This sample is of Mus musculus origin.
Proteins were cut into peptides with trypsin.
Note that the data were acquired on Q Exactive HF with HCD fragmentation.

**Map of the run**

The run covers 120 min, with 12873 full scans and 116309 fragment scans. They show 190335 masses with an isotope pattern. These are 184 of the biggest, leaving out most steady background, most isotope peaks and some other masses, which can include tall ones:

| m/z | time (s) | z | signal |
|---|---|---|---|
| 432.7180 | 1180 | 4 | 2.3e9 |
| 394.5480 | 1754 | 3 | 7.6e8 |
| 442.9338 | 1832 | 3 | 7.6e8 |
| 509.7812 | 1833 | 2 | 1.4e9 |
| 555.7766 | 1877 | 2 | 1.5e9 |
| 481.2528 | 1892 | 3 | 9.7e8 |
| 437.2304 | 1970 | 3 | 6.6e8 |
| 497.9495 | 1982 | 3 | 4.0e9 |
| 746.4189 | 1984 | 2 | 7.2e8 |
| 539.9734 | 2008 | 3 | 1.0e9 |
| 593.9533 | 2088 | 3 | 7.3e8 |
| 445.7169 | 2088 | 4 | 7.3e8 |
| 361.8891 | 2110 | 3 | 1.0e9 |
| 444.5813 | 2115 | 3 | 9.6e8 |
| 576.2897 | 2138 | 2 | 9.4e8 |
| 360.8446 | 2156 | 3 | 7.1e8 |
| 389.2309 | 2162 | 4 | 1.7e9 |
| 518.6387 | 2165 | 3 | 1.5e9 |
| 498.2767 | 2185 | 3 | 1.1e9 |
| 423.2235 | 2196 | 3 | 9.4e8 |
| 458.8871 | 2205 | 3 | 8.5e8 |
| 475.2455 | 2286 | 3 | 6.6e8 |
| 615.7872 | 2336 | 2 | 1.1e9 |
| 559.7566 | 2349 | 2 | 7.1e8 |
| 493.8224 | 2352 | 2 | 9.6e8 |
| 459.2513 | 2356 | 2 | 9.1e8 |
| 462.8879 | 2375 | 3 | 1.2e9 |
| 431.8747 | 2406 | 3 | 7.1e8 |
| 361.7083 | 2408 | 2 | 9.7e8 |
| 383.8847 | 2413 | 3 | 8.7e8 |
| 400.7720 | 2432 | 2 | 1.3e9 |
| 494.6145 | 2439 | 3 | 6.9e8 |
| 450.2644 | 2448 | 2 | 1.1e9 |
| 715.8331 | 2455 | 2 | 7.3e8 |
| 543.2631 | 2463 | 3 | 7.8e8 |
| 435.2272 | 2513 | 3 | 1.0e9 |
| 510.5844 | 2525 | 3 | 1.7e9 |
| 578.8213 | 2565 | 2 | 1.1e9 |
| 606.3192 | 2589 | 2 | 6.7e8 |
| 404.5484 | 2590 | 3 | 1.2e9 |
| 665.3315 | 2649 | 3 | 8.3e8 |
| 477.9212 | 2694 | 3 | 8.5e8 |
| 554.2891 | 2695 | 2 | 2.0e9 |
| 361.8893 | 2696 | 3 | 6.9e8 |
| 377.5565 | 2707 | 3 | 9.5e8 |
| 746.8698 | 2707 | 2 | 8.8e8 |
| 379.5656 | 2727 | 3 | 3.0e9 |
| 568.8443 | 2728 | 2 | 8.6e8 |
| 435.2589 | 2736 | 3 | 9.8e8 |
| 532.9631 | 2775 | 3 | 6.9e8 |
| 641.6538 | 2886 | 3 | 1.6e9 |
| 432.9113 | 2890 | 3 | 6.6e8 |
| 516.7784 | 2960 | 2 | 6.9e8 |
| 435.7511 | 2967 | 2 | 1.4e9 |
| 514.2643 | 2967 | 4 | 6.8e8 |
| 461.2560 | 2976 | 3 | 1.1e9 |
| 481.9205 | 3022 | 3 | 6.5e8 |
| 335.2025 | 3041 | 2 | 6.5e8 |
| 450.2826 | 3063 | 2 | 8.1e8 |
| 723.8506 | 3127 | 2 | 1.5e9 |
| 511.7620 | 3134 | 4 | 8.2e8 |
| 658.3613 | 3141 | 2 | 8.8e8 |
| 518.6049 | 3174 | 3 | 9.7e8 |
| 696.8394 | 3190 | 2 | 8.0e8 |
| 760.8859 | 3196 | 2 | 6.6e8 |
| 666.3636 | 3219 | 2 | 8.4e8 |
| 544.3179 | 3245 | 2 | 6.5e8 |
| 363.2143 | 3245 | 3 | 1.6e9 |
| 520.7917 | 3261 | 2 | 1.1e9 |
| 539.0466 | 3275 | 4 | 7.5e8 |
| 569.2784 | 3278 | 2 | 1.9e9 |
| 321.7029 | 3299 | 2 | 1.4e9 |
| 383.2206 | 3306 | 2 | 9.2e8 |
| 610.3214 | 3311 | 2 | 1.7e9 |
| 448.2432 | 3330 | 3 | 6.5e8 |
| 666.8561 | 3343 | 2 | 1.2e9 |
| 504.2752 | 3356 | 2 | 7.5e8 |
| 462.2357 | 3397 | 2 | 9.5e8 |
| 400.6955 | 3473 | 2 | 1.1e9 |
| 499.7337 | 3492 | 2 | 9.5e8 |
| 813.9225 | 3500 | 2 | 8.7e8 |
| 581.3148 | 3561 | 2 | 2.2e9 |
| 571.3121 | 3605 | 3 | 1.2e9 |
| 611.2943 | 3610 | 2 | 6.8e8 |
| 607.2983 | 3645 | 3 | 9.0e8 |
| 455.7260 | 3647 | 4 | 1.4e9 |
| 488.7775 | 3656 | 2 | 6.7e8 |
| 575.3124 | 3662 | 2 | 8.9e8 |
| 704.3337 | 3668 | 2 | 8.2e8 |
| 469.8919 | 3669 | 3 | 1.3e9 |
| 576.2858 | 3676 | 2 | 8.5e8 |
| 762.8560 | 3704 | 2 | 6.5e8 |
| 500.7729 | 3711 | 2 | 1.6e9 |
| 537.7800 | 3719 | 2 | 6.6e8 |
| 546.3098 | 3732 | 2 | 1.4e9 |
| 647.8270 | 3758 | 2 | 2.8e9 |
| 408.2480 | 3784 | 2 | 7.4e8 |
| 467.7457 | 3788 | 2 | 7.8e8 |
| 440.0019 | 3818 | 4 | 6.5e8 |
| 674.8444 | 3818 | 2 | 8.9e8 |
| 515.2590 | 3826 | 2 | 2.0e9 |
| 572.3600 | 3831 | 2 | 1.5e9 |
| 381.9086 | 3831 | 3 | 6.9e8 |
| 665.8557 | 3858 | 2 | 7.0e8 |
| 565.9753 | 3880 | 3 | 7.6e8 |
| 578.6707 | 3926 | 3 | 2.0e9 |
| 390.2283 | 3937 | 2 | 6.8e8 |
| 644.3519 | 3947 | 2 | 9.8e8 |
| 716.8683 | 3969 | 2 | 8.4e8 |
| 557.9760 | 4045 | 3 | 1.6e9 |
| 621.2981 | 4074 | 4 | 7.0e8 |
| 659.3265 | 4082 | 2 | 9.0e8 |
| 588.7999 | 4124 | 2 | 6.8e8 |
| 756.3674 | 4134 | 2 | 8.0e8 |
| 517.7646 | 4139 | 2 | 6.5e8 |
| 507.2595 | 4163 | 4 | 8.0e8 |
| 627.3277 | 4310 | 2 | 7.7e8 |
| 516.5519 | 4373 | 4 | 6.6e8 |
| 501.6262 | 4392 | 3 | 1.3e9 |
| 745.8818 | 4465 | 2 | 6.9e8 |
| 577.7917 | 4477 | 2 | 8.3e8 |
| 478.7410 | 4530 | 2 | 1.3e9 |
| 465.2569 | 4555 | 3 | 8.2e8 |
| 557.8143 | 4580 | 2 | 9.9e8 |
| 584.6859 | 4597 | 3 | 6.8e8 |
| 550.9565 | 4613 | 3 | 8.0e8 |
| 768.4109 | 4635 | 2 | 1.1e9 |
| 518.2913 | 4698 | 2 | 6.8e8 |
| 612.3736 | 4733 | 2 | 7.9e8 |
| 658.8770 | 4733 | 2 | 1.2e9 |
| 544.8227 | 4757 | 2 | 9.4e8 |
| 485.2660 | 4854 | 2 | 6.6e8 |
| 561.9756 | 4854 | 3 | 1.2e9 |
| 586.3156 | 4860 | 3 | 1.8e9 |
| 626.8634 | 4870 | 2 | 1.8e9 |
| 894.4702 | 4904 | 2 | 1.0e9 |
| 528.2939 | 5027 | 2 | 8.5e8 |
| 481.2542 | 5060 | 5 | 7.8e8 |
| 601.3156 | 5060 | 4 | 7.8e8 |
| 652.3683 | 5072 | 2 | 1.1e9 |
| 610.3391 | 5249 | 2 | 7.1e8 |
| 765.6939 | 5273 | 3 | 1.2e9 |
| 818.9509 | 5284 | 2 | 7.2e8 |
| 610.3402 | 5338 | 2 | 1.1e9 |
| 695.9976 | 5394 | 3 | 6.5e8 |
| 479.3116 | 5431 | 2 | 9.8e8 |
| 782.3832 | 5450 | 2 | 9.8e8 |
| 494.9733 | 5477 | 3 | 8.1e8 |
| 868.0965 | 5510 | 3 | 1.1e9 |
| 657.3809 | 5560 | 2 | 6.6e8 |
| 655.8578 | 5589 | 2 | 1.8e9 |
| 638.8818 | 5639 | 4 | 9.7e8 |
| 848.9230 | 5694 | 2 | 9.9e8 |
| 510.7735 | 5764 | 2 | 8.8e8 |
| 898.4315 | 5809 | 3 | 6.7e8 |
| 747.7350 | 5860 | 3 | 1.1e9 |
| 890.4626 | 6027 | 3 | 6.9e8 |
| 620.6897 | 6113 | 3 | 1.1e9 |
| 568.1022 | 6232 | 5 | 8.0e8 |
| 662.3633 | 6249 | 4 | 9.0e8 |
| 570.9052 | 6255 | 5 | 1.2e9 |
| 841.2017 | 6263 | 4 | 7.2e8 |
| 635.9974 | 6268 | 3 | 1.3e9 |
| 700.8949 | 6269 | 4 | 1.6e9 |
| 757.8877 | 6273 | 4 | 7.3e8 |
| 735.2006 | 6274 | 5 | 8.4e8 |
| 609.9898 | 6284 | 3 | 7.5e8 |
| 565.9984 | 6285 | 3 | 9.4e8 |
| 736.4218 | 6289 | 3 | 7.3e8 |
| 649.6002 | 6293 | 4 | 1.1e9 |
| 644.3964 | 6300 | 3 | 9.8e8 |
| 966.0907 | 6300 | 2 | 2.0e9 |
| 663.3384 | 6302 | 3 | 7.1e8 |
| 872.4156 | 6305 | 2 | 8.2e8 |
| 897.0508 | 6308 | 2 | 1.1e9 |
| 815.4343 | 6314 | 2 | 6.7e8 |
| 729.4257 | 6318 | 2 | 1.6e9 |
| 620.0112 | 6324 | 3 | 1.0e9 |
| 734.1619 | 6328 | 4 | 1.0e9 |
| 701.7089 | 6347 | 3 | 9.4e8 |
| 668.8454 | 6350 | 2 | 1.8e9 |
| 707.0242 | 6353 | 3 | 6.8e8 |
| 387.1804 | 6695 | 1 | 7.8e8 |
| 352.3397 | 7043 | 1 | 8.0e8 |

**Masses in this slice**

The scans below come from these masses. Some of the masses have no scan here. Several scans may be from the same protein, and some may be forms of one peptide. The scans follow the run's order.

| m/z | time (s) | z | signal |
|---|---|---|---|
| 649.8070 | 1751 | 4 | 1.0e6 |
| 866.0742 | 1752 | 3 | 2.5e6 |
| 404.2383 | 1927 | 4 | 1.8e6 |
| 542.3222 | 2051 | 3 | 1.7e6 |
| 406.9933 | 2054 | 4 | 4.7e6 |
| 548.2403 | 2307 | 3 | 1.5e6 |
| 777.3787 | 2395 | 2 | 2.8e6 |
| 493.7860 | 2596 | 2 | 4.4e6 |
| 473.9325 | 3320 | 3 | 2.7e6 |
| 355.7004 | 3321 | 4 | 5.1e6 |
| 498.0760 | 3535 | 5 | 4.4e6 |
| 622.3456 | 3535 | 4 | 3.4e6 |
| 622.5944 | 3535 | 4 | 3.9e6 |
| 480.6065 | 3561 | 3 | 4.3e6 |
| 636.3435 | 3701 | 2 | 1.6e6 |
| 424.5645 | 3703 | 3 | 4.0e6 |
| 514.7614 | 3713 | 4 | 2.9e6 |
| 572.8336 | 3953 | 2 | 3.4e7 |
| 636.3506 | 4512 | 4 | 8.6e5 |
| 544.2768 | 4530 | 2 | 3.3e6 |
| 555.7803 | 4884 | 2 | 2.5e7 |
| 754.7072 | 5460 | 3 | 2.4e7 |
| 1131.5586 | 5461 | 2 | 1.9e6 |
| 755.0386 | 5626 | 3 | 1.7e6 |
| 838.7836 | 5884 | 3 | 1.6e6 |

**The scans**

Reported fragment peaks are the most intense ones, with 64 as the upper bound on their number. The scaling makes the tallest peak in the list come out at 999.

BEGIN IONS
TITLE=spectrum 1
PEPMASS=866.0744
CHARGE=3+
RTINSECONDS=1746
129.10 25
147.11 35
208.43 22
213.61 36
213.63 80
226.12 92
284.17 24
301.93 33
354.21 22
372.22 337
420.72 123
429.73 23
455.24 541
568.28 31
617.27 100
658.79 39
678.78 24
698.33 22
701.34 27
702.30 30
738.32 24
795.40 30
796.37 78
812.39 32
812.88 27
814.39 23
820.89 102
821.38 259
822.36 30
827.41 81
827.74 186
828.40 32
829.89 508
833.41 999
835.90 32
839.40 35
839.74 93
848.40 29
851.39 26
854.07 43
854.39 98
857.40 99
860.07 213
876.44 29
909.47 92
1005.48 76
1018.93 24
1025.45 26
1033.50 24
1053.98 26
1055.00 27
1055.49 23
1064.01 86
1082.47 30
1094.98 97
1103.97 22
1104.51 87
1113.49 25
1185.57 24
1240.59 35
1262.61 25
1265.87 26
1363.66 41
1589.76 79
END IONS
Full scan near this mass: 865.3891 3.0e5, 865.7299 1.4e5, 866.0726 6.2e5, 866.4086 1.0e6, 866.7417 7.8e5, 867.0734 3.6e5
Shortlist:
1. RAQQRAES(ph)PETSAVESTQSTPQK | probable, 90%
Fragment assignments: 147.11 [y1], 372.22 [y3], 876.44 [y8], 1005.48 [y9], 1262.61 [y12], 1363.66 [y13], 1589.76 [y15], 795.40 [y15 2+], 420.72 [b7 2+], 1104.51 [b9], 617.27 [b10 2+], 796.37 [b14 2+], 129.10 [y1-H2O], 354.21 [y3-H2O], 829.89 [y16-H3PO4 2+], 909.47 [b8-H3PO4], 455.24 [b8-H3PO4 2+], 568.28 [b10-H3PO4 2+], 658.79 [b11-H2O 2+], 702.30 [b12-H2O 2+], 738.32 [b13-NH3 2+], 1064.01 [b20-H3PO4 2+], 1103.97 [b20-H2O 2+], 833.41 [precursor-H3PO4 3+], 860.07 [precursor-H2O 3+], 226.12 [internal-PQ]

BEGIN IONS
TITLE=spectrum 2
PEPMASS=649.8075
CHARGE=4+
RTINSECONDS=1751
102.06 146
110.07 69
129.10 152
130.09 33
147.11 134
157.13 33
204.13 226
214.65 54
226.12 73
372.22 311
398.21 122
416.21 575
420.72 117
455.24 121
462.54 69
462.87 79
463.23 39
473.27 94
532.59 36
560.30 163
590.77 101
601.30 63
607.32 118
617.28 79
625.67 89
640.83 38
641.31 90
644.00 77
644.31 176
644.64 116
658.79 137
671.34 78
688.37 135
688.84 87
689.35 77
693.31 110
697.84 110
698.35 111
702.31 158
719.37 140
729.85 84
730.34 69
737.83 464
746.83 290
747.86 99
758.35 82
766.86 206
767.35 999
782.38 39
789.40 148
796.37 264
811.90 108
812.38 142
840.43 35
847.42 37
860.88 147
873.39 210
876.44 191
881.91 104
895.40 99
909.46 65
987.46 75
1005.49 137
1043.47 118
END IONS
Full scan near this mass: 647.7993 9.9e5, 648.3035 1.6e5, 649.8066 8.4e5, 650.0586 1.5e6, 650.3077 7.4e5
Same neutral mass as scan 1, at another charge and at about the same time. The peaks in common include scan 1's b7 2+, b10 2+, b14 2+, y1, y3, y8 and y9.
Shortlist:
1. RAQQRAES(ph)PETSAVESTQSTPQK | probable, 95%
Fragment assignments: 147.11 [y1], 372.22 [y3], 473.27 [y4], 560.30 [y5], 688.37 [y6], 789.40 [y7], 876.44 [y8], 1005.49 [y9], 840.43 [b7], 420.72 [b7 2+], 617.28 [b10 2+], 746.83 [b13 2+], 796.37 [b14 2+], 860.88 [b15 2+], 129.10 [y1-H2O], 130.09 [y1-NH3], 671.34 [y6-NH3], 987.46 [y9-H2O], 909.46 [b8-H3PO4], 455.24 [b8-H3PO4 2+], 658.79 [b11-H2O 2+], 702.31 [b12-H2O 2+], 697.84 [b13-H3PO4 2+], 737.83 [b13-H2O 2+], 811.90 [b15-H3PO4 2+], 895.40 [b16-H2O 2+], 226.12 [internal-PQ], 102.06 [E immonium], 698.35 [b13-H3PO4 2+ M+1]

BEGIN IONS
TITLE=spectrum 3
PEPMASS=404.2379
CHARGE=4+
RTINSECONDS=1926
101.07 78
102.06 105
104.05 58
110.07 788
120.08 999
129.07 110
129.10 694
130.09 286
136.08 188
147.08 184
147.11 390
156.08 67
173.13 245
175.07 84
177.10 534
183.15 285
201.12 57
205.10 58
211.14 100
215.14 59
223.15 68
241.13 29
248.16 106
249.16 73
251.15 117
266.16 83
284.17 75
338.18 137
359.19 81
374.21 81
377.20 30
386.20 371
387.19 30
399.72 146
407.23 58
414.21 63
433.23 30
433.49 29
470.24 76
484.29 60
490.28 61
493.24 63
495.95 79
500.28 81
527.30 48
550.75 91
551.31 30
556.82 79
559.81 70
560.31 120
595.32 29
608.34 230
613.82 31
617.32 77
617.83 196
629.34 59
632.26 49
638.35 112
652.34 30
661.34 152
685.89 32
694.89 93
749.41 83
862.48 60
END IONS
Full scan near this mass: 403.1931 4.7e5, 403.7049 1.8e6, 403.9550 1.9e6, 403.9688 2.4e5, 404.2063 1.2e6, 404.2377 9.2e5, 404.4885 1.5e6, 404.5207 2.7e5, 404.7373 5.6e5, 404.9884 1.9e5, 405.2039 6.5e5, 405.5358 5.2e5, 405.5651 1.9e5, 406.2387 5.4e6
Shortlist:
1. KPLYLHLHQSLHK | confident, 99%
Fragment assignments: 147.11 [y1], 284.17 [y2], 484.29 [y4], 749.41 [y6], 862.48 [y7], 500.28 [y8 2+], 556.82 [y9 2+], 638.35 [y10 2+], 694.89 [y11 2+], 495.95 [y12 3+], 129.10 [y1-H2O], 130.09 [y1-NH3], 266.16 [y2-H2O], 595.32 [y5-NH3], 629.34 [y10-H2O 2+], 685.89 [y11-H2O 2+], 338.18 [internal-SLH], 374.21 [internal-PLY], 414.21 [internal-YLH], 527.30 [internal-LYLH], 101.07 [Q immonium], 110.07 [H immonium], 136.08 [Y immonium]

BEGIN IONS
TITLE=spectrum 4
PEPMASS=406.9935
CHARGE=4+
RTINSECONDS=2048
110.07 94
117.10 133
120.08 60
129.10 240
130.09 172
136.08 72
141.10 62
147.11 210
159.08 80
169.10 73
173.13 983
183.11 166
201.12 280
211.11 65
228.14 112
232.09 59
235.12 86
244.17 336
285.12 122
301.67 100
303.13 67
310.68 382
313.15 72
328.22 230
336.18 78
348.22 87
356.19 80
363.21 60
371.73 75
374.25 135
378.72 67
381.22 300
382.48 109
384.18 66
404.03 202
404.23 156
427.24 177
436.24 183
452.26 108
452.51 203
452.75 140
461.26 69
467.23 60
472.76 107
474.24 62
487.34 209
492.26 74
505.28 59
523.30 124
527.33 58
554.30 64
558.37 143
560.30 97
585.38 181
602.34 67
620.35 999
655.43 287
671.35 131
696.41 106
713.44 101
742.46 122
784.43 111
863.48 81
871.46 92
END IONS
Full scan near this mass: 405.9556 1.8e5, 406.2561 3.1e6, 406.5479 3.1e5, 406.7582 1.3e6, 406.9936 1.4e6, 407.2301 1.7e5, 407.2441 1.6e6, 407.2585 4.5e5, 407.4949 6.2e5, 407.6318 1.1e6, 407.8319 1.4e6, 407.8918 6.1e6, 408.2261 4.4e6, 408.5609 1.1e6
Shortlist:
1. VPQRTTSISPALARK | probable, 90%
Fragment assignments: 147.11 [y1], 374.25 [y3], 487.34 [y4], 558.37 [y5], 655.43 [y6], 328.22 [y6 2+], 742.46 [y7], 371.73 [y7 2+], 129.10 [y1-H2O], 130.09 [y1-NH3]

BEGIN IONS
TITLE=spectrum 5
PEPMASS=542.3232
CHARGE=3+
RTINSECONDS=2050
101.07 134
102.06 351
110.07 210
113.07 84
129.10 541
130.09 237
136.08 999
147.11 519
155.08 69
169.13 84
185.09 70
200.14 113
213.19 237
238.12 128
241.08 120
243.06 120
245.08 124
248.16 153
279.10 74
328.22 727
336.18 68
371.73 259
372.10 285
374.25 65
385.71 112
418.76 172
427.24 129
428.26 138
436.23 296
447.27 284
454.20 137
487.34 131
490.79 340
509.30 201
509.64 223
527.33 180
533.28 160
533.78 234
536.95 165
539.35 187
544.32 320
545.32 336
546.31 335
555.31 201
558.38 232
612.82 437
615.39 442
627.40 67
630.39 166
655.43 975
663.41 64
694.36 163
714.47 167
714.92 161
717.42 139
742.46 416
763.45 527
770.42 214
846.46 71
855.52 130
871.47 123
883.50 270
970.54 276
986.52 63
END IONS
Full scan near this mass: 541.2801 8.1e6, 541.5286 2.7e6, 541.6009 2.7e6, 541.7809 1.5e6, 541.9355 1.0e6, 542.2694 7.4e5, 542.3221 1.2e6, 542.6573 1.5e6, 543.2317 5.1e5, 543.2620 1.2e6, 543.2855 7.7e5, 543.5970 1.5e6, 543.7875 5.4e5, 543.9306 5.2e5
Same neutral mass as scan 4, at another charge and at about the same time. Shared peaks include scan 4's y1, y3, y4, y5, y6, y6 2+, y7 and y7 2+.
Shortlist:
1. VPQRTTSISPALARK | confident, 99%
Fragment assignments: 147.11 [y1], 374.25 [y3], 487.34 [y4], 558.38 [y5], 655.43 [y6], 328.22 [y6 2+], 742.46 [y7], 371.73 [y7 2+], 714.92 [y13 2+], 763.45 [y14 2+], 509.30 [y14 3+], 770.42 [b7], 385.71 [b7 2+], 883.50 [b8], 970.54 [b9], 129.10 [y1-H2O], 130.09 [y1-NH3], 169.13 [a2], 101.07 [Q immonium], 509.64 [y14 3+ M+1]

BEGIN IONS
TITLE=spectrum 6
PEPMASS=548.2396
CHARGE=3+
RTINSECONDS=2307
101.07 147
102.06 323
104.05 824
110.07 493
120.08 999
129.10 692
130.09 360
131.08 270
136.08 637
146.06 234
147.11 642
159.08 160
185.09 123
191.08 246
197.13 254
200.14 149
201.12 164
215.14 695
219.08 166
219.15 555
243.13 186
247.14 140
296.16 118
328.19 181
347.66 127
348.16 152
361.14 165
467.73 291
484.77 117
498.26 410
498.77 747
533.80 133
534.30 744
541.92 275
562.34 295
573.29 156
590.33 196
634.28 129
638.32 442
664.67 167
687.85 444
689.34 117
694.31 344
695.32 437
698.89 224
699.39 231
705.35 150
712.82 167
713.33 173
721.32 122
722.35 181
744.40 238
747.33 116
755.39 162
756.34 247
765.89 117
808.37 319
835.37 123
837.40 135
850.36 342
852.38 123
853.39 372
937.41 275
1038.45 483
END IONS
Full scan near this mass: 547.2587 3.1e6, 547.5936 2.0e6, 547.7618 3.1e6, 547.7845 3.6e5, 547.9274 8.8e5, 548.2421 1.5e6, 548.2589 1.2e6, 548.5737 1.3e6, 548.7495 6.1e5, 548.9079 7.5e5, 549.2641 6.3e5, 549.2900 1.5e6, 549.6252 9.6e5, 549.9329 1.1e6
Shortlist:
1. MSGTDLTECDEASRK | confident, 99%
Fragment assignments: 147.11 [y1], 590.33 [y5], 705.35 [y6], 808.37 [y7], 937.41 [y8], 1038.45 [y9], 712.82 [y13 2+], 756.34 [y14 2+], 219.08 [b2], 129.10 [y1-H2O], 130.09 [y1-NH3], 747.33 [y14-H2O 2+], 191.08 [a2], 361.14 [internal-SGTD], 102.06 [E immonium], 104.05 [M immonium]

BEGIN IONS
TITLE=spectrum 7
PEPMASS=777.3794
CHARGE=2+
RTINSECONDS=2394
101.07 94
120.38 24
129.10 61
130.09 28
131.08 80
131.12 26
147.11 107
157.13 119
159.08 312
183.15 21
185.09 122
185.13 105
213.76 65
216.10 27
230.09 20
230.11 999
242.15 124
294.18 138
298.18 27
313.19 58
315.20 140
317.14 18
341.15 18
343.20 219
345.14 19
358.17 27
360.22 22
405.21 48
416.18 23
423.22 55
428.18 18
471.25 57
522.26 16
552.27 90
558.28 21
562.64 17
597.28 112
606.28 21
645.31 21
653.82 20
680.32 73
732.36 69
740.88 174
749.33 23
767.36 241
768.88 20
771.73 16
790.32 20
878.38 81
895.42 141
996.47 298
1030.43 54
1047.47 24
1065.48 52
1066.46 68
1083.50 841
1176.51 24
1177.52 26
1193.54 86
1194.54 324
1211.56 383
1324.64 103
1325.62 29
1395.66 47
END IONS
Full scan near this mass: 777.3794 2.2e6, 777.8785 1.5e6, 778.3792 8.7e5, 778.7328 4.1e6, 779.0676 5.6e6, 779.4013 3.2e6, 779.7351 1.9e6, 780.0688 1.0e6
Shortlist:
1. SAALQSTQSQEEFK | confident, 99%
Fragment assignments: 147.11 [y1], 294.18 [y2], 423.22 [y3], 552.27 [y4], 680.32 [y5], 767.36 [y6], 895.42 [y7], 996.47 [y8], 1083.50 [y9], 1211.56 [y10], 606.28 [y10 2+], 1324.64 [y11], 159.08 [b2], 230.11 [b3], 343.20 [b4], 471.25 [b5], 558.28 [b6], 129.10 [y1-H2O], 130.09 [y1-NH3], 405.21 [y3-H2O], 878.38 [y7-NH3], 1065.48 [y9-H2O], 1066.46 [y9-NH3], 1193.54 [y10-H2O], 1194.54 [y10-NH3], 597.28 [y10-H2O 2+], 653.82 [y11-H2O 2+], 131.08 [a2], 315.20 [a4], 157.13 [internal-AL-CO], 185.13 [internal-AL], 216.10 [internal-QS], 242.15 [internal-LQ], 313.19 [internal-ALQ], 317.14 [internal-QST], 345.14 [internal-SQE], 101.07 [Q immonium]

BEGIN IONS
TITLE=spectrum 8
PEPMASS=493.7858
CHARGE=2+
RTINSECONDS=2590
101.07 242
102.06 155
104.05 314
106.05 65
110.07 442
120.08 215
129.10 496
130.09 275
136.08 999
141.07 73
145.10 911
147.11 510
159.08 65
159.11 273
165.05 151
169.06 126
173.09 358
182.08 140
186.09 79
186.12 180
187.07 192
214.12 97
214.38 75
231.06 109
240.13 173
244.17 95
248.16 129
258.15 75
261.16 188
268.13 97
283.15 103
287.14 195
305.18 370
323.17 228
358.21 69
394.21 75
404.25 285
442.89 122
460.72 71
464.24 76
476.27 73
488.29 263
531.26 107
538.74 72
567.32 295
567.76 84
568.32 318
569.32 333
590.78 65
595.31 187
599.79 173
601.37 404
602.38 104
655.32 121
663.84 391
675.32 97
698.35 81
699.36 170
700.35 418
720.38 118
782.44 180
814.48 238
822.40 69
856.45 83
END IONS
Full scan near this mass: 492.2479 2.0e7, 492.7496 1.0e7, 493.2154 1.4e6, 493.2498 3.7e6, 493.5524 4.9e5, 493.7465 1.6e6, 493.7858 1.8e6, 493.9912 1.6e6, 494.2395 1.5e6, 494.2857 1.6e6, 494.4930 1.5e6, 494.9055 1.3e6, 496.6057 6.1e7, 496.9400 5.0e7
Shortlist:
1. TANVLGAVNK | confident, 99%
Fragment assignments: 147.11 [y1], 261.16 [y2], 488.29 [y5], 601.37 [y6], 814.48 [y8], 173.09 [b2], 287.14 [b3], 129.10 [y1-H2O], 130.09 [y1-NH3], 145.10 [a2]

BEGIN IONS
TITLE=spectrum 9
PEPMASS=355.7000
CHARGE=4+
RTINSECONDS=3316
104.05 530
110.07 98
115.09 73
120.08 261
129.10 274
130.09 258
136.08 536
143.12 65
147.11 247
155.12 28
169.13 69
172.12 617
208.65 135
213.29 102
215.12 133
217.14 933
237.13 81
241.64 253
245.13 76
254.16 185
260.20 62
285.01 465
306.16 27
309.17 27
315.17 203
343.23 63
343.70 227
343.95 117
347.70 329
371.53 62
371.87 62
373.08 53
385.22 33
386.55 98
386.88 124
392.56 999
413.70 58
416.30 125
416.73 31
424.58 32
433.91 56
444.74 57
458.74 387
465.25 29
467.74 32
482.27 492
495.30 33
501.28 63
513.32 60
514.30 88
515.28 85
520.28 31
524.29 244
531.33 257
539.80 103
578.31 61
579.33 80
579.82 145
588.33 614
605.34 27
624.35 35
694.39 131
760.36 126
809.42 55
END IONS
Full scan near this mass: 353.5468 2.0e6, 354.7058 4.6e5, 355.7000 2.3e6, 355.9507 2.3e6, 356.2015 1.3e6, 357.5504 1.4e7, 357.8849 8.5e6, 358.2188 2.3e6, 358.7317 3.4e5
Shortlist:
1. MIPRIDYDRIK | confident, 99%
Fragment assignments: 147.11 [y1], 260.20 [y2], 416.30 [y3], 208.65 [y3 2+], 531.33 [y4], 694.39 [y5], 347.70 [y5 2+], 809.42 [y6], 539.80 [y8 2+], 588.33 [y9 2+], 392.56 [y9 3+], 245.13 [b2], 129.10 [y1-H2O], 130.09 [y1-NH3], 513.32 [y4-H2O], 514.30 [y4-NH3], 579.33 [y9-H2O 2+], 579.82 [y9-NH3 2+], 217.14 [a2], 254.16 [internal-PR], 385.22 [internal-RID], 482.27 [internal-PRID], 760.36 [internal-PRIDYD], 104.05 [M immonium], 136.08 [Y immonium]

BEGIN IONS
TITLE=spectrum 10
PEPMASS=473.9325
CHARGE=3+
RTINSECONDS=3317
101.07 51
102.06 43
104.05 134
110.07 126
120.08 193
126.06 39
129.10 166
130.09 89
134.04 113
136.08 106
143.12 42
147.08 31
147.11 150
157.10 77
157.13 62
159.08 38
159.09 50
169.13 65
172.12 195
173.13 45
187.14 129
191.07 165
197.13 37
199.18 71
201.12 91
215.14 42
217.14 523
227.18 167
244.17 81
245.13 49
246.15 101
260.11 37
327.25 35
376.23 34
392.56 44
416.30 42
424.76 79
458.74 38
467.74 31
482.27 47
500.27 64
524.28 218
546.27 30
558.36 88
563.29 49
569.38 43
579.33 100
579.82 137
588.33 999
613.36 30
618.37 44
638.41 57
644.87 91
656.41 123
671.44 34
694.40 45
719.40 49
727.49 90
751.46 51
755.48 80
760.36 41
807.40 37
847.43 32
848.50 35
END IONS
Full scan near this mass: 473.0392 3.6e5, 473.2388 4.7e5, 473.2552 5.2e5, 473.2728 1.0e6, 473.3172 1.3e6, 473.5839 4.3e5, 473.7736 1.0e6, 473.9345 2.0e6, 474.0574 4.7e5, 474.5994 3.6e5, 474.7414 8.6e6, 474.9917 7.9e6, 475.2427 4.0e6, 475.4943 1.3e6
Same neutral mass as scan 9, at another charge and at about the same time. Shared peaks include that scan's b2, y1, y3, y5, y9 2+ and y9 3+.
Shortlist:
1. MIPRIDYDRIK | confident, 98%
Fragment assignments: 147.11 [y1], 416.30 [y3], 694.40 [y5], 588.33 [y9 2+], 392.56 [y9 3+], 644.87 [y10 2+], 245.13 [b2], 129.10 [y1-H2O], 130.09 [y1-NH3], 579.33 [y9-H2O 2+], 579.82 [y9-NH3 2+], 217.14 [a2], 482.27 [internal-PRID], 760.36 [internal-PRIDYD], 104.05 [M immonium], 136.08 [Y immonium]

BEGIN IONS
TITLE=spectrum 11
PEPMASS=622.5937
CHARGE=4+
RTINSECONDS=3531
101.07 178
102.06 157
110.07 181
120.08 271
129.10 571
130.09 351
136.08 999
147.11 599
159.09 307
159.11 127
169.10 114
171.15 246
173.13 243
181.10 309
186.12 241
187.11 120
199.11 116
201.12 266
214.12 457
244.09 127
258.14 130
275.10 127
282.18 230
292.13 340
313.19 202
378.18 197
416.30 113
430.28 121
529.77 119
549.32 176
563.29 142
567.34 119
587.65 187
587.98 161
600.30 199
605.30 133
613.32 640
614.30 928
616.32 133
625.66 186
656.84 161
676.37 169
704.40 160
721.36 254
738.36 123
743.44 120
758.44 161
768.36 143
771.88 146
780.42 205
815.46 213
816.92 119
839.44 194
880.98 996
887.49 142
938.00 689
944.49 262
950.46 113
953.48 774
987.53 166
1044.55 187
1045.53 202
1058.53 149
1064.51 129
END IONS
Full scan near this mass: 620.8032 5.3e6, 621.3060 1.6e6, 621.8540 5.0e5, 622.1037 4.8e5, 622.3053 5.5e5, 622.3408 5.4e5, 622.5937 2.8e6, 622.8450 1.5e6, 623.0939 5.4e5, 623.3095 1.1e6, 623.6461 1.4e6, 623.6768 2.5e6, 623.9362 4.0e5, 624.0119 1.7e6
Shortlist:
1. ISVVNVNPTNIRPHSDTPEIRK via the M+1 peak | probable, 90%
Fragment assignments: 147.11 [y1], 416.30 [y3], 743.44 [y6], 880.98 [y15 2+], 587.65 [y15 3+], 938.00 [y16 2+], 625.66 [y16 3+], 987.53 [y17 2+], 1044.55 [y18 2+], 201.12 [b2], 129.10 [y1-H2O], 130.09 [y1-NH3], 313.19 [y5-NH3 2+], 282.18 [b3-H2O], 173.13 [a2], 102.06 [E immonium], 110.07 [H immonium]

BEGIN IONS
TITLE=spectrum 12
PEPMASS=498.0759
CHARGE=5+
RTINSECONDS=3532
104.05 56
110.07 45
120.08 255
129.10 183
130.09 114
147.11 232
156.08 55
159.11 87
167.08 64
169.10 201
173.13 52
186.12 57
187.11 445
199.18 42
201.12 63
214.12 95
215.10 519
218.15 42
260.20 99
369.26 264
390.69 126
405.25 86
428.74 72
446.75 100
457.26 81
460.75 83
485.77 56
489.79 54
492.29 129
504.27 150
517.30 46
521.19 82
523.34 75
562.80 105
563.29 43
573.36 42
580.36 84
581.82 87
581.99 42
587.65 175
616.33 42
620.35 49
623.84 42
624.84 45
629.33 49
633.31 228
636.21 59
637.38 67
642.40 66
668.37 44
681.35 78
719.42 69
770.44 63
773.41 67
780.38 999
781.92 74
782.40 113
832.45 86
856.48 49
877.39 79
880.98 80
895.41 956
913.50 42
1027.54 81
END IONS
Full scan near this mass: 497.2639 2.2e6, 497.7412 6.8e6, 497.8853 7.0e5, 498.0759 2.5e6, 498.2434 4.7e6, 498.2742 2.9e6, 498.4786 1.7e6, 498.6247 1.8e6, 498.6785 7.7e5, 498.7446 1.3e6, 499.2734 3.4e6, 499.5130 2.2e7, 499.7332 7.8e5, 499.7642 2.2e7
Shortlist:
1. ISVVNVNPTNIRPHSDTPEIRK | probable, 90%
Fragment assignments: 147.11 [y1], 642.40 [y5], 668.37 [y11 2+], 781.92 [y13 2+], 832.45 [y14 2+], 880.98 [y15 2+], 587.65 [y15 3+], 201.12 [b2], 581.99 [b16 3+], 129.10 [y1-H2O], 130.09 [y1-NH3], 773.41 [y13-NH3 2+], 173.13 [a2], 110.07 [H immonium]
Probably mixed in: VDFEDEIK, 2+, precursor 497.74. Ions: 215.10 [b2], 260.20 [y2], 504.27 [y4], 633.31 [y5], 780.38 [y6], 895.41 [y7]

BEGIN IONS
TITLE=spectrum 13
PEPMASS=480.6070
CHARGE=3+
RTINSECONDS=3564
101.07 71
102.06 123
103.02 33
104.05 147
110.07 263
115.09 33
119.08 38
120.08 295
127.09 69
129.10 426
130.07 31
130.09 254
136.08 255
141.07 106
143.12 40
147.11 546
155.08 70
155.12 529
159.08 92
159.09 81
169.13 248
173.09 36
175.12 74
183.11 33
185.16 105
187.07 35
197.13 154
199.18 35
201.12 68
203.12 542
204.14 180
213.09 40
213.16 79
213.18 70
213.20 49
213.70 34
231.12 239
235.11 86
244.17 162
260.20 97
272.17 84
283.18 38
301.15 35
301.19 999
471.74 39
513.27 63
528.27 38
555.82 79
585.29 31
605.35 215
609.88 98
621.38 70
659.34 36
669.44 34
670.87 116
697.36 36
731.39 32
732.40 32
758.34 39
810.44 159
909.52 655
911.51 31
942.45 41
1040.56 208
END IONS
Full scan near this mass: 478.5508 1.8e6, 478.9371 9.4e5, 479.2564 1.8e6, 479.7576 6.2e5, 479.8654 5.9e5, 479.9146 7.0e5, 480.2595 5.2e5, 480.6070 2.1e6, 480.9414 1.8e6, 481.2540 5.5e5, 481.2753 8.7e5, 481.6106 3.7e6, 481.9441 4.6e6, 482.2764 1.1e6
Shortlist:
1. VMVITRNLPDPGK | confident, 99%
Fragment assignments: 147.11 [y1], 204.14 [y2], 301.19 [y3], 513.27 [y5], 555.82 [y10 2+], 605.35 [y11 2+], 670.87 [y12 2+], 231.12 [b2], 129.10 [y1-H2O], 130.09 [y1-NH3], 283.18 [y3-H2O], 203.12 [a2], 127.09 [internal-PG-CO], 155.08 [internal-PG], 185.16 [internal-VI-CO], 213.09 [internal-PD], 213.16 [internal-VI], 104.05 [M immonium]

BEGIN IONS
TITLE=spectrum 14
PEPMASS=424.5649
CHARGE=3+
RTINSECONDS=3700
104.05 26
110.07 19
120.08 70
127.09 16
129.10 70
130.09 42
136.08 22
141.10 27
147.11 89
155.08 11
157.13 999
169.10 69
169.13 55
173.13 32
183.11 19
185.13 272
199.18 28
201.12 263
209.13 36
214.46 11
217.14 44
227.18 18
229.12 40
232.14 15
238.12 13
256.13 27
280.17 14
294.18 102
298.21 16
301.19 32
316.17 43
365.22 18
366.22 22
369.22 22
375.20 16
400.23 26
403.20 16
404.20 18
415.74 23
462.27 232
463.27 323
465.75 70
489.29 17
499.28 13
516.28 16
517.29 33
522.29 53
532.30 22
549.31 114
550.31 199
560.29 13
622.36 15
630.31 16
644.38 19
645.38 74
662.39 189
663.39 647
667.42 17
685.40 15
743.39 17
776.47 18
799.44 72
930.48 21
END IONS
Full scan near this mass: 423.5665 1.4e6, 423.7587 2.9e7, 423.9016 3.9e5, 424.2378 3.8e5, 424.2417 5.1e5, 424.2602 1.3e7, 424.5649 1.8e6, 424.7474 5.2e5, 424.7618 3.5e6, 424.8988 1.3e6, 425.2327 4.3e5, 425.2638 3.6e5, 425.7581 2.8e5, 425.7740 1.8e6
Shortlist:
1. DLLMNDRLPGK | confident, 99%
Fragment assignments: 147.11 [y1], 301.19 [y3], 685.40 [y6], 799.44 [y7], 400.23 [y7 2+], 930.48 [y8], 465.75 [y8 2+], 522.29 [y9 2+], 229.12 [b2], 129.10 [y1-H2O], 130.09 [y1-NH3], 201.12 [a2], 104.05 [M immonium]
Probably mixed in: LLASMLAK, 2+, precursor 423.76. Ions: 227.18 [b2], 298.21 [b3], 462.27 [y4], 516.28 [b5], 549.31 [y5]

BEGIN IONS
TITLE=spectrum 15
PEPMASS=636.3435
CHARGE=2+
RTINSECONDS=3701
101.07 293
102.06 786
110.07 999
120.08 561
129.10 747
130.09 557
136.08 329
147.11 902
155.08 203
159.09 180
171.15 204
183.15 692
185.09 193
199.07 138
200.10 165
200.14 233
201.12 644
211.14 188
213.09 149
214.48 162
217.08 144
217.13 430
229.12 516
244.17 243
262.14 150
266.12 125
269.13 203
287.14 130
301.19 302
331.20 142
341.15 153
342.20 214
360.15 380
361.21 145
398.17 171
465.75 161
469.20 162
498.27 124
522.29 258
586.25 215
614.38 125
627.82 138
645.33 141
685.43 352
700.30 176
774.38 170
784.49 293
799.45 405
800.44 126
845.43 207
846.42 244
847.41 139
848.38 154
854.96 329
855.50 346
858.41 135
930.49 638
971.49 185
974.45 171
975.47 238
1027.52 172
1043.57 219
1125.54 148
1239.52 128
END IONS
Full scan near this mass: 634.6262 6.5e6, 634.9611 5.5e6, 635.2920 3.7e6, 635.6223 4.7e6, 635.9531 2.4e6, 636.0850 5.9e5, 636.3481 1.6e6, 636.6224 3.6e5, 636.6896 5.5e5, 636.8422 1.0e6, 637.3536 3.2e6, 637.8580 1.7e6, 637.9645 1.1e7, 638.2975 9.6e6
Same neutral mass as scan 14, in a different charge state and at about the same time. Recurring here: scan 14's b2, y1, y3, y7, y8, y8 2+ and y9 2+.
Shortlist:
1. DLLMNDRLPGK | confident, 99%
Fragment assignments: 147.11 [y1], 301.19 [y3], 799.45 [y7], 930.49 [y8], 465.75 [y8 2+], 1043.57 [y9], 522.29 [y9 2+], 229.12 [b2], 342.20 [b3], 858.41 [b7], 971.49 [b8], 129.10 [y1-H2O], 130.09 [y1-NH3], 201.12 [a2], 627.82 [precursor-NH3 2+]

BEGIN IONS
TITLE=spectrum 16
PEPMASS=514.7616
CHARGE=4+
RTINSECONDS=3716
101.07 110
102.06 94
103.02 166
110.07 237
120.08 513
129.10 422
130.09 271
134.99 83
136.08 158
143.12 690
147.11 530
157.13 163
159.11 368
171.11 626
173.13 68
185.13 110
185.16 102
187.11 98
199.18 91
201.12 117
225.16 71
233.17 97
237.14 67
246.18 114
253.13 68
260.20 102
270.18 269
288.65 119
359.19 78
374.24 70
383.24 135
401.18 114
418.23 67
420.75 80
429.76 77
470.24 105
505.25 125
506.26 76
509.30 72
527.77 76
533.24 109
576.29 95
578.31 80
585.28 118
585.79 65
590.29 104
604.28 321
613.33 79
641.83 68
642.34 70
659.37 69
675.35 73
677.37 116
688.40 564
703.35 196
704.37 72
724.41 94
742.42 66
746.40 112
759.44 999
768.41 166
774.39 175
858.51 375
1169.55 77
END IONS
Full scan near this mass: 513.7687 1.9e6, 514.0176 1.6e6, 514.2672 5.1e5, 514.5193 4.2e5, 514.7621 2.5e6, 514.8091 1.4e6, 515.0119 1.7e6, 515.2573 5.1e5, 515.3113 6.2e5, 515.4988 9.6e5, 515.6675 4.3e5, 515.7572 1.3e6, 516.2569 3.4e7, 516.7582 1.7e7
Shortlist:
1. DNRFAVALDSDQNNIHVK | confident, 99%
Fragment assignments: 147.11 [y1], 246.18 [y2], 383.24 [y3], 724.41 [y6], 527.77 [y9 2+], 1169.55 [y10], 585.28 [y10 2+], 533.24 [b4], 604.28 [b5], 703.35 [b6], 774.39 [b7], 129.10 [y1-H2O], 130.09 [y1-NH3], 418.23 [y7-NH3 2+], 505.25 [a4], 576.29 [a5], 101.07 [Q immonium], 110.07 [H immonium], 120.08 [F immonium]

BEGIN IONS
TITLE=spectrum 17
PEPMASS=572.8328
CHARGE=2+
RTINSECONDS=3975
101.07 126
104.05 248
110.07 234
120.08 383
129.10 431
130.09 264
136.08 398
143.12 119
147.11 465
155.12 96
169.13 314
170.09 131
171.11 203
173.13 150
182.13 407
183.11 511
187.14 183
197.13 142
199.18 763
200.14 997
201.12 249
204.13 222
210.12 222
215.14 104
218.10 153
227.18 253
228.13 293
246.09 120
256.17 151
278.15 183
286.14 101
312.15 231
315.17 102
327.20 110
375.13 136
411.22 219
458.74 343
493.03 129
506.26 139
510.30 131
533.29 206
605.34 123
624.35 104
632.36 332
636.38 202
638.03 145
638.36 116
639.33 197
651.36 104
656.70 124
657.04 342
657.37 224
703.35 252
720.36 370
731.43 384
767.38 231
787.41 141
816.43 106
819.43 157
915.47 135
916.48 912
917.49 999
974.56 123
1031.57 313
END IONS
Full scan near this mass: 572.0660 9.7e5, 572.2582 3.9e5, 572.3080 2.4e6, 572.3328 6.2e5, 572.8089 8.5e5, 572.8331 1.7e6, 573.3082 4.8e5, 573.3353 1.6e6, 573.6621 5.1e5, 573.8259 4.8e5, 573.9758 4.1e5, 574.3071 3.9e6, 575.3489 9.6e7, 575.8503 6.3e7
Shortlist:
1. LGGSVVVSLEGK | confident, 99%
Fragment assignments: 147.11 [y1], 204.13 [y2], 533.29 [y5], 632.36 [y6], 731.43 [y7], 1031.57 [y11], 171.11 [b2], 228.13 [b3], 315.17 [b4], 129.10 [y1-H2O], 130.09 [y1-NH3], 210.12 [b3-H2O], 143.12 [a2], 200.14 [a3]

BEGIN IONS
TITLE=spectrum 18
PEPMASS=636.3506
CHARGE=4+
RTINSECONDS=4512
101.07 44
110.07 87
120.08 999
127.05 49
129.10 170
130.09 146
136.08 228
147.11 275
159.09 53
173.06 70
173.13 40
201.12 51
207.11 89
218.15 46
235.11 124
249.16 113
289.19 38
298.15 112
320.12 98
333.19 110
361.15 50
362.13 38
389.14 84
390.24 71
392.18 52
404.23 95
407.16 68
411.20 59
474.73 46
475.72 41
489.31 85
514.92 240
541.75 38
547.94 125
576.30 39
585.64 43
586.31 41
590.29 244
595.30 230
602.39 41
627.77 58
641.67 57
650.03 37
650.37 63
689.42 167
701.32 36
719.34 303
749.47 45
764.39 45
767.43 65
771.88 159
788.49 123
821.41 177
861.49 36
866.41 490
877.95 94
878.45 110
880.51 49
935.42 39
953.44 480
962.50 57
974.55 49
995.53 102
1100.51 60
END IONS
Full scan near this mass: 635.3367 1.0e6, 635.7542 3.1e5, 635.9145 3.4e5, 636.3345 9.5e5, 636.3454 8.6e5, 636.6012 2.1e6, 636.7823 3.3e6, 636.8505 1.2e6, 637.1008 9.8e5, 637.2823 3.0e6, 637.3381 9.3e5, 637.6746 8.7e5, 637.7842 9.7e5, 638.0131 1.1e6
Shortlist:
1. VRSHDPEEAIRHDVIVSIVTAAK | confident, 99%
Fragment assignments: 147.11 [y1], 218.15 [y2], 289.19 [y3], 390.24 [y4], 489.31 [y5], 602.39 [y6], 689.42 [y7], 788.49 [y8], 974.55 [y18 2+], 650.03 [y18 3+], 595.30 [b5], 298.15 [b5 2+], 411.20 [b7 2+], 475.72 [b8 2+], 771.88 [b13 2+], 514.92 [b13 3+], 821.41 [b14 2+], 547.94 [b14 3+], 877.95 [b15 2+], 585.64 [b15 3+], 129.10 [y1-H2O], 130.09 [y1-NH3], 201.12 [y2-NH3], 120.08 [b2-NH3 2+], 962.50 [b17-NH3 2+], 110.07 [H immonium], 650.37 [y18 3+ M+1], 878.45 [b15 2+ M+1]
Probably mixed in: GDFSFEGEAWK, 2+, precursor 636.78. Ions: 173.06 [b2], 320.12 [b3], 333.19 [y2], 404.23 [y3], 407.16 [b4], 590.29 [y5], 719.34 [y6], 866.41 [y7], 953.44 [y8], 1100.51 [y9]

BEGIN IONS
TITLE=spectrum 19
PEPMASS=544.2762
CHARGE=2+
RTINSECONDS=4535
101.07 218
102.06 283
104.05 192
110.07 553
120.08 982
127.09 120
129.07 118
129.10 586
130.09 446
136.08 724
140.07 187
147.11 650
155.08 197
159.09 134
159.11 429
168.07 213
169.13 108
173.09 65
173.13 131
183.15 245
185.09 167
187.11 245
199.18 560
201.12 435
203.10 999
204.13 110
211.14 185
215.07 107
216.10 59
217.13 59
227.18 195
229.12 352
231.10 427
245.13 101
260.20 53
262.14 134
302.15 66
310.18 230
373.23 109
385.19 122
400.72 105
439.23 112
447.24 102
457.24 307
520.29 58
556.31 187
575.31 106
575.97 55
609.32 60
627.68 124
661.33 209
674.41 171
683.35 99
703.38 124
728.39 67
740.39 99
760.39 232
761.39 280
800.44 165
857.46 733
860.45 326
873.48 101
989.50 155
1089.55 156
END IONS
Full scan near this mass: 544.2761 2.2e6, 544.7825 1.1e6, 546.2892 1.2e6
Shortlist:
1. TEGPFVFYK | confident, 99%
Fragment assignments: 147.11 [y1], 310.18 [y2], 457.24 [y3], 556.31 [y4], 703.38 [y5], 800.44 [y6], 400.72 [y6 2+], 857.46 [y7], 231.10 [b2], 129.10 [y1-H2O], 130.09 [y1-NH3], 203.10 [a2], 302.15 [internal-GPF], 102.06 [E immonium], 120.08 [F immonium], 136.08 [Y immonium]
Probably mixed in: LISVETDIVVDHYK, 3+, precursor 544.30. Ions: 227.18 [b2], 447.24 [y3], 661.33 [y5], 760.39 [y6], 873.48 [y7], 1089.55 [y9]

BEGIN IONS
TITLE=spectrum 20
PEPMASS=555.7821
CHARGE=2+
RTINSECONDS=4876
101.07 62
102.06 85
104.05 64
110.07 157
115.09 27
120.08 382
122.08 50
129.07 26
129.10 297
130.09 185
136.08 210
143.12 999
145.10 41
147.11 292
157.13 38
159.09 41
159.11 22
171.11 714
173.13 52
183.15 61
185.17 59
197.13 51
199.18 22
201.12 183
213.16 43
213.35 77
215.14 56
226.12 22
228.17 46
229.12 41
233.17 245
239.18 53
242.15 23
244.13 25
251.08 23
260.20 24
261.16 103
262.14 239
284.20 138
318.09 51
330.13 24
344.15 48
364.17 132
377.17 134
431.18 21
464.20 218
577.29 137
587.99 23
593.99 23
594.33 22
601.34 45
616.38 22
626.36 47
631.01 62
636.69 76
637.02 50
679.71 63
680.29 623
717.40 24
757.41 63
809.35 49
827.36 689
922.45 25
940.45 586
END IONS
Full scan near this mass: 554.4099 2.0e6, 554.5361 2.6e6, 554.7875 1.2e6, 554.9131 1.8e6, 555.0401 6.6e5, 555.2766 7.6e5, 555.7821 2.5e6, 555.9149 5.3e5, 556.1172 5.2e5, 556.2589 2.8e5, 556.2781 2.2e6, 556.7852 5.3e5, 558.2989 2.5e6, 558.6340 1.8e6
Shortlist:
1. AVLFCLSDDK | confident, 99%
Fragment assignments: 147.11 [y1], 262.14 [y2], 377.17 [y3], 464.20 [y4], 577.29 [y5], 680.29 [y6], 827.36 [y7], 940.45 [y8], 171.11 [b2], 284.20 [b3], 129.10 [y1-H2O], 130.09 [y1-NH3], 244.13 [y2-H2O], 809.35 [y7-H2O], 143.12 [a2], 173.13 [internal-LS-CO], 185.17 [internal-VL-CO], 201.12 [internal-LS], 213.16 [internal-VL], 233.17 [internal-LF-CO], 251.08 [internal-FC], 261.16 [internal-LF], 318.09 [internal-SDD], 364.17 [internal-LFC], 431.18 [internal-LSDD], 120.08 [F immonium]

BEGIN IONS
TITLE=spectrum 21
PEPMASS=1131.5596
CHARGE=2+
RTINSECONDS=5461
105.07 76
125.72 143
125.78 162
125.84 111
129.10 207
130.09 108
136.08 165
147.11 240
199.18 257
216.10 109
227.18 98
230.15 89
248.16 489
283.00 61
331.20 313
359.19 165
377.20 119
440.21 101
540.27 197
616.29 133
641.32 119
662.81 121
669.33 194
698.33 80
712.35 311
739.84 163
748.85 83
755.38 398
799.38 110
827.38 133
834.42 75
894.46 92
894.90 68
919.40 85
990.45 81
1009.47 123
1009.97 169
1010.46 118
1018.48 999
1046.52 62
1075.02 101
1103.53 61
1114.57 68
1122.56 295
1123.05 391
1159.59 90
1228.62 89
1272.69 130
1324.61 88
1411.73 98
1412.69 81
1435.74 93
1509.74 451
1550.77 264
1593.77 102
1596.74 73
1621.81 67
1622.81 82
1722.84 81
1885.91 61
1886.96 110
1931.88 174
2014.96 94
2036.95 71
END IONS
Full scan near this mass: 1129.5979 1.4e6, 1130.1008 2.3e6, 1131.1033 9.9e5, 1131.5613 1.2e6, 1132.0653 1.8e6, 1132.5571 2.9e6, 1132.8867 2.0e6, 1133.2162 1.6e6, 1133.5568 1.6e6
Shortlist:
1. LLPLNDCRYALYDATYETK | confident, 99%
Fragment assignments: 147.11 [y1], 248.16 [y2], 377.20 [y3], 540.27 [y4], 641.32 [y5], 712.35 [y6], 827.38 [y7], 990.45 [y8], 1103.53 [y9], 669.33 [y11 2+], 1596.74 [y13], 1018.48 [y17 2+], 1075.02 [y18 2+], 227.18 [b2], 1159.59 [b10], 1272.69 [b11], 1435.74 [b12], 1550.77 [b13], 1621.81 [b14], 1722.84 [b15], 1885.91 [b16], 2014.96 [b17], 129.10 [y1-H2O], 130.09 [y1-NH3], 230.15 [y2-H2O], 359.19 [y3-H2O], 1009.47 [y17-H2O 2+], 1009.97 [y17-NH3 2+], 199.18 [a2], 1122.56 [precursor-H2O 2+], 1123.05 [precursor-NH3 2+], 440.21 [internal-PLND], 136.08 [Y immonium], 1622.81 [b14 M+1]

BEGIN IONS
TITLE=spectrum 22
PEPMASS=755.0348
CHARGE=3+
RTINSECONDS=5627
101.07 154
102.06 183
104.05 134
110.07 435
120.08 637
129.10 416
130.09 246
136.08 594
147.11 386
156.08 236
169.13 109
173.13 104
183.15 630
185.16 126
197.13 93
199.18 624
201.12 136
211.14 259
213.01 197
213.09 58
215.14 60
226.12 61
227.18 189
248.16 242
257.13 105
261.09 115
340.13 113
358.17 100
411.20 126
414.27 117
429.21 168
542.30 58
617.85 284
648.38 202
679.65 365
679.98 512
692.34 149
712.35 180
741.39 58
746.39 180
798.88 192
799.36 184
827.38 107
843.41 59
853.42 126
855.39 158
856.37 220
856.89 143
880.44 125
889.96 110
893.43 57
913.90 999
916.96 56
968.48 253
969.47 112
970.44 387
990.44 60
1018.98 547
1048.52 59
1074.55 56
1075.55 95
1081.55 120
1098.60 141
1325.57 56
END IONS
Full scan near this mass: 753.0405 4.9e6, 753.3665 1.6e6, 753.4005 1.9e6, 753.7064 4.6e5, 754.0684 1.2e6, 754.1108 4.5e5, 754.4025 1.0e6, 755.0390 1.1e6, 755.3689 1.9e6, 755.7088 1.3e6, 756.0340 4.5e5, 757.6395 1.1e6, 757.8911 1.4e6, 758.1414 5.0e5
Shortlist:
1. LLPLN(deam)DCRYALYDATYETK | unlikely, 30%
Fragment assignments: 147.11 [y1], 248.16 [y2], 712.35 [y6], 827.38 [y7], 990.44 [y8], 798.88 [y13 2+], 913.90 [y15 2+], 970.44 [y16 2+], 1018.98 [y17 2+], 679.65 [y17 3+], 227.18 [b2], 129.10 [y1-H2O], 130.09 [y1-NH3], 853.42 [b15-H2O 2+], 199.18 [a2], 102.06 [E immonium], 136.08 [Y immonium], 679.98 [y17 3+ M+1]

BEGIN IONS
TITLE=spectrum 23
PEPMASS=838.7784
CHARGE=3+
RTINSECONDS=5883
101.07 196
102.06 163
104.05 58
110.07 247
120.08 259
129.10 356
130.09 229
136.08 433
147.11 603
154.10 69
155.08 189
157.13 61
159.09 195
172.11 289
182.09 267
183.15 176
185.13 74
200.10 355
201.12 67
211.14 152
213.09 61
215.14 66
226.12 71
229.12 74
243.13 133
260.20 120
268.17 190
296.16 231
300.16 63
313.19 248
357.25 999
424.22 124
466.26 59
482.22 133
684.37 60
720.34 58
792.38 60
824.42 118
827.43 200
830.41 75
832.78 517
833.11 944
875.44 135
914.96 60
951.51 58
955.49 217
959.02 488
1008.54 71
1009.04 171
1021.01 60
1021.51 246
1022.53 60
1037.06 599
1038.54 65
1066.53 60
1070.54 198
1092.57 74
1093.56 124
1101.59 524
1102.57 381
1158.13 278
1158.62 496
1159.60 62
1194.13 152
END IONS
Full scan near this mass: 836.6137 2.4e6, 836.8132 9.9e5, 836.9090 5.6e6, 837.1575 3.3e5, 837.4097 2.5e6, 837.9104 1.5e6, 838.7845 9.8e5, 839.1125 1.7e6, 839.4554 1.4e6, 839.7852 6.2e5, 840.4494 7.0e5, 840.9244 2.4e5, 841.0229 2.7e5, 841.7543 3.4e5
Shortlist:
1. QAIEGVGNLRLGYWNQQMVPIK | probable, 90%
Fragment assignments: 147.11 [y1], 260.20 [y2], 357.25 [y3], 959.02 [y16 2+], 1008.54 [y17 2+], 1037.06 [y18 2+], 1101.59 [y19 2+], 1158.13 [y20 2+], 200.10 [b2], 313.19 [b3], 129.10 [y1-H2O], 130.09 [y1-NH3], 1092.57 [y19-H2O 2+], 182.09 [b2-H2O], 296.16 [b3-NH3], 424.22 [b4-H2O], 482.22 [b5-NH3], 827.43 [b15-H2O 2+], 955.49 [b17-H2O 2+], 1021.01 [b18-H2O 2+], 1021.51 [b18-NH3 2+], 1070.54 [b19-H2O 2+], 101.07 [a1], 172.11 [a2], 832.78 [precursor-H2O 3+], 833.11 [precursor-NH3 3+], 157.13 [internal-AI-CO], 183.15 [internal-PI-CO], 185.13 [internal-AI], 211.14 [internal-PI], 215.14 [internal-IE-CO], 243.13 [internal-IE], 300.16 [internal-IEG], 102.06 [E immonium], 104.05 [M immonium], 136.08 [Y immonium], 159.09 [W immonium]

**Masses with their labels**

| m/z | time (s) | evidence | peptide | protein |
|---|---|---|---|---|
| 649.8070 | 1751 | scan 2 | RAQQRAES(ph)PETSAVESTQSTPQK | Pds5b |
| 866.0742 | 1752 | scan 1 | RAQQRAES(ph)PETSAVESTQSTPQK | Pds5b |
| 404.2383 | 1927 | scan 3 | KPLYLHLHQSLHK | Aida |
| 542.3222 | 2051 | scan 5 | VPQRTTSISPALARK | Tnik |
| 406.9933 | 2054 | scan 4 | VPQRTTSISPALARK | Tnik |
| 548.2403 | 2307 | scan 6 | MSGTDLTECDEASRK | Rgs3 |
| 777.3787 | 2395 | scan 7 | SAALQSTQSQEEFK | Aida |
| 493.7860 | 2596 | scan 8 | TANVLGAVNK | Pds5b |
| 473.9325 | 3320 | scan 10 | MIPRIDYDRIK | Supt5h |
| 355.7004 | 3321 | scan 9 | MIPRIDYDRIK | Supt5h |
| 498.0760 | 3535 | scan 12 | ISVVNVNPTNIRPHSDTPEIRK | Tnik |
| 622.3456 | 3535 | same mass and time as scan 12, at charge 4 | ISVVNVNPTNIRPHSDTPEIRK | Tnik |
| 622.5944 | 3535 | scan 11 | ISVVNVNPTNIRPHSDTPEIRK via the M+1 peak | Tnik |
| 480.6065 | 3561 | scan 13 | VMVITRNLPDPGK | Pds5b |
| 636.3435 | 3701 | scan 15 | DLLMNDRLPGK | Pds5b |
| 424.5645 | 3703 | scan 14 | DLLMNDRLPGK | Pds5b |
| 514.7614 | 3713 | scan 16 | DNRFAVALDSDQNNIHVK | Supt5h |
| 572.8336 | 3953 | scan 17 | LGGSVVVSLEGK | Cfl2 |
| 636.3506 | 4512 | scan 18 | VRSHDPEEAIRHDVIVSIVTAAK | Pds5b |
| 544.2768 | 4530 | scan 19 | TEGPFVFYK | Slc25a19 |
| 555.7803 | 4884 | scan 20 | AVLFCLSDDK | Cfl2 |
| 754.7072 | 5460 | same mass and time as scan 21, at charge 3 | LLPLNDCRYALYDATYETK | Cfl2 |
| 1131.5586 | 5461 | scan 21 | LLPLNDCRYALYDATYETK | Cfl2 |
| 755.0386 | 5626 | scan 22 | LLPLN(deam)DCRYALYDATYETK (only a guess) | Cfl2, if the peptide is right |
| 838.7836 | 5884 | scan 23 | QAIEGVGNLRLGYWNQQMVPIK | Supt5h |

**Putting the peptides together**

- Scans 1, 2, 8, 13, 14, 15 and 18: 5 peptides of Sister chromatid cohesion protein PDS5 homolog B (Pds5b, Q4VA53). These scans cover residues 357-379, 529-541, 796-806, 1127-1136 and 1349-1371 of its 1446 residues.
- Scans 3 and 7: 2 peptides of Axin interactor, dorsalization-associated protein (Aida, Q8C4Q6). These scans cover residues 74-87 and 292-304 of its 305 residues.
- Scans 4, 5, 11 and 12: 2 peptides of Traf2 and NCK-interacting protein kinase (Tnik, P83510). These scans cover residues 643-657 and 983-1004 of its 1323 residues.
- Scans 9, 10, 16 and 23: 3 peptides of Transcription elongation factor SPT5 (Supt5h, O55201). These scans cover residues 235-256, 305-315 and 578-595 of its 1082 residues.
- Scans 17, 20 and 21: 3 peptides of Cofilin-2 (Cfl2, P45591). These scans cover residues 35-44, 74-92 and 153-164 of its 166 residues. Scan 22 may belong here too.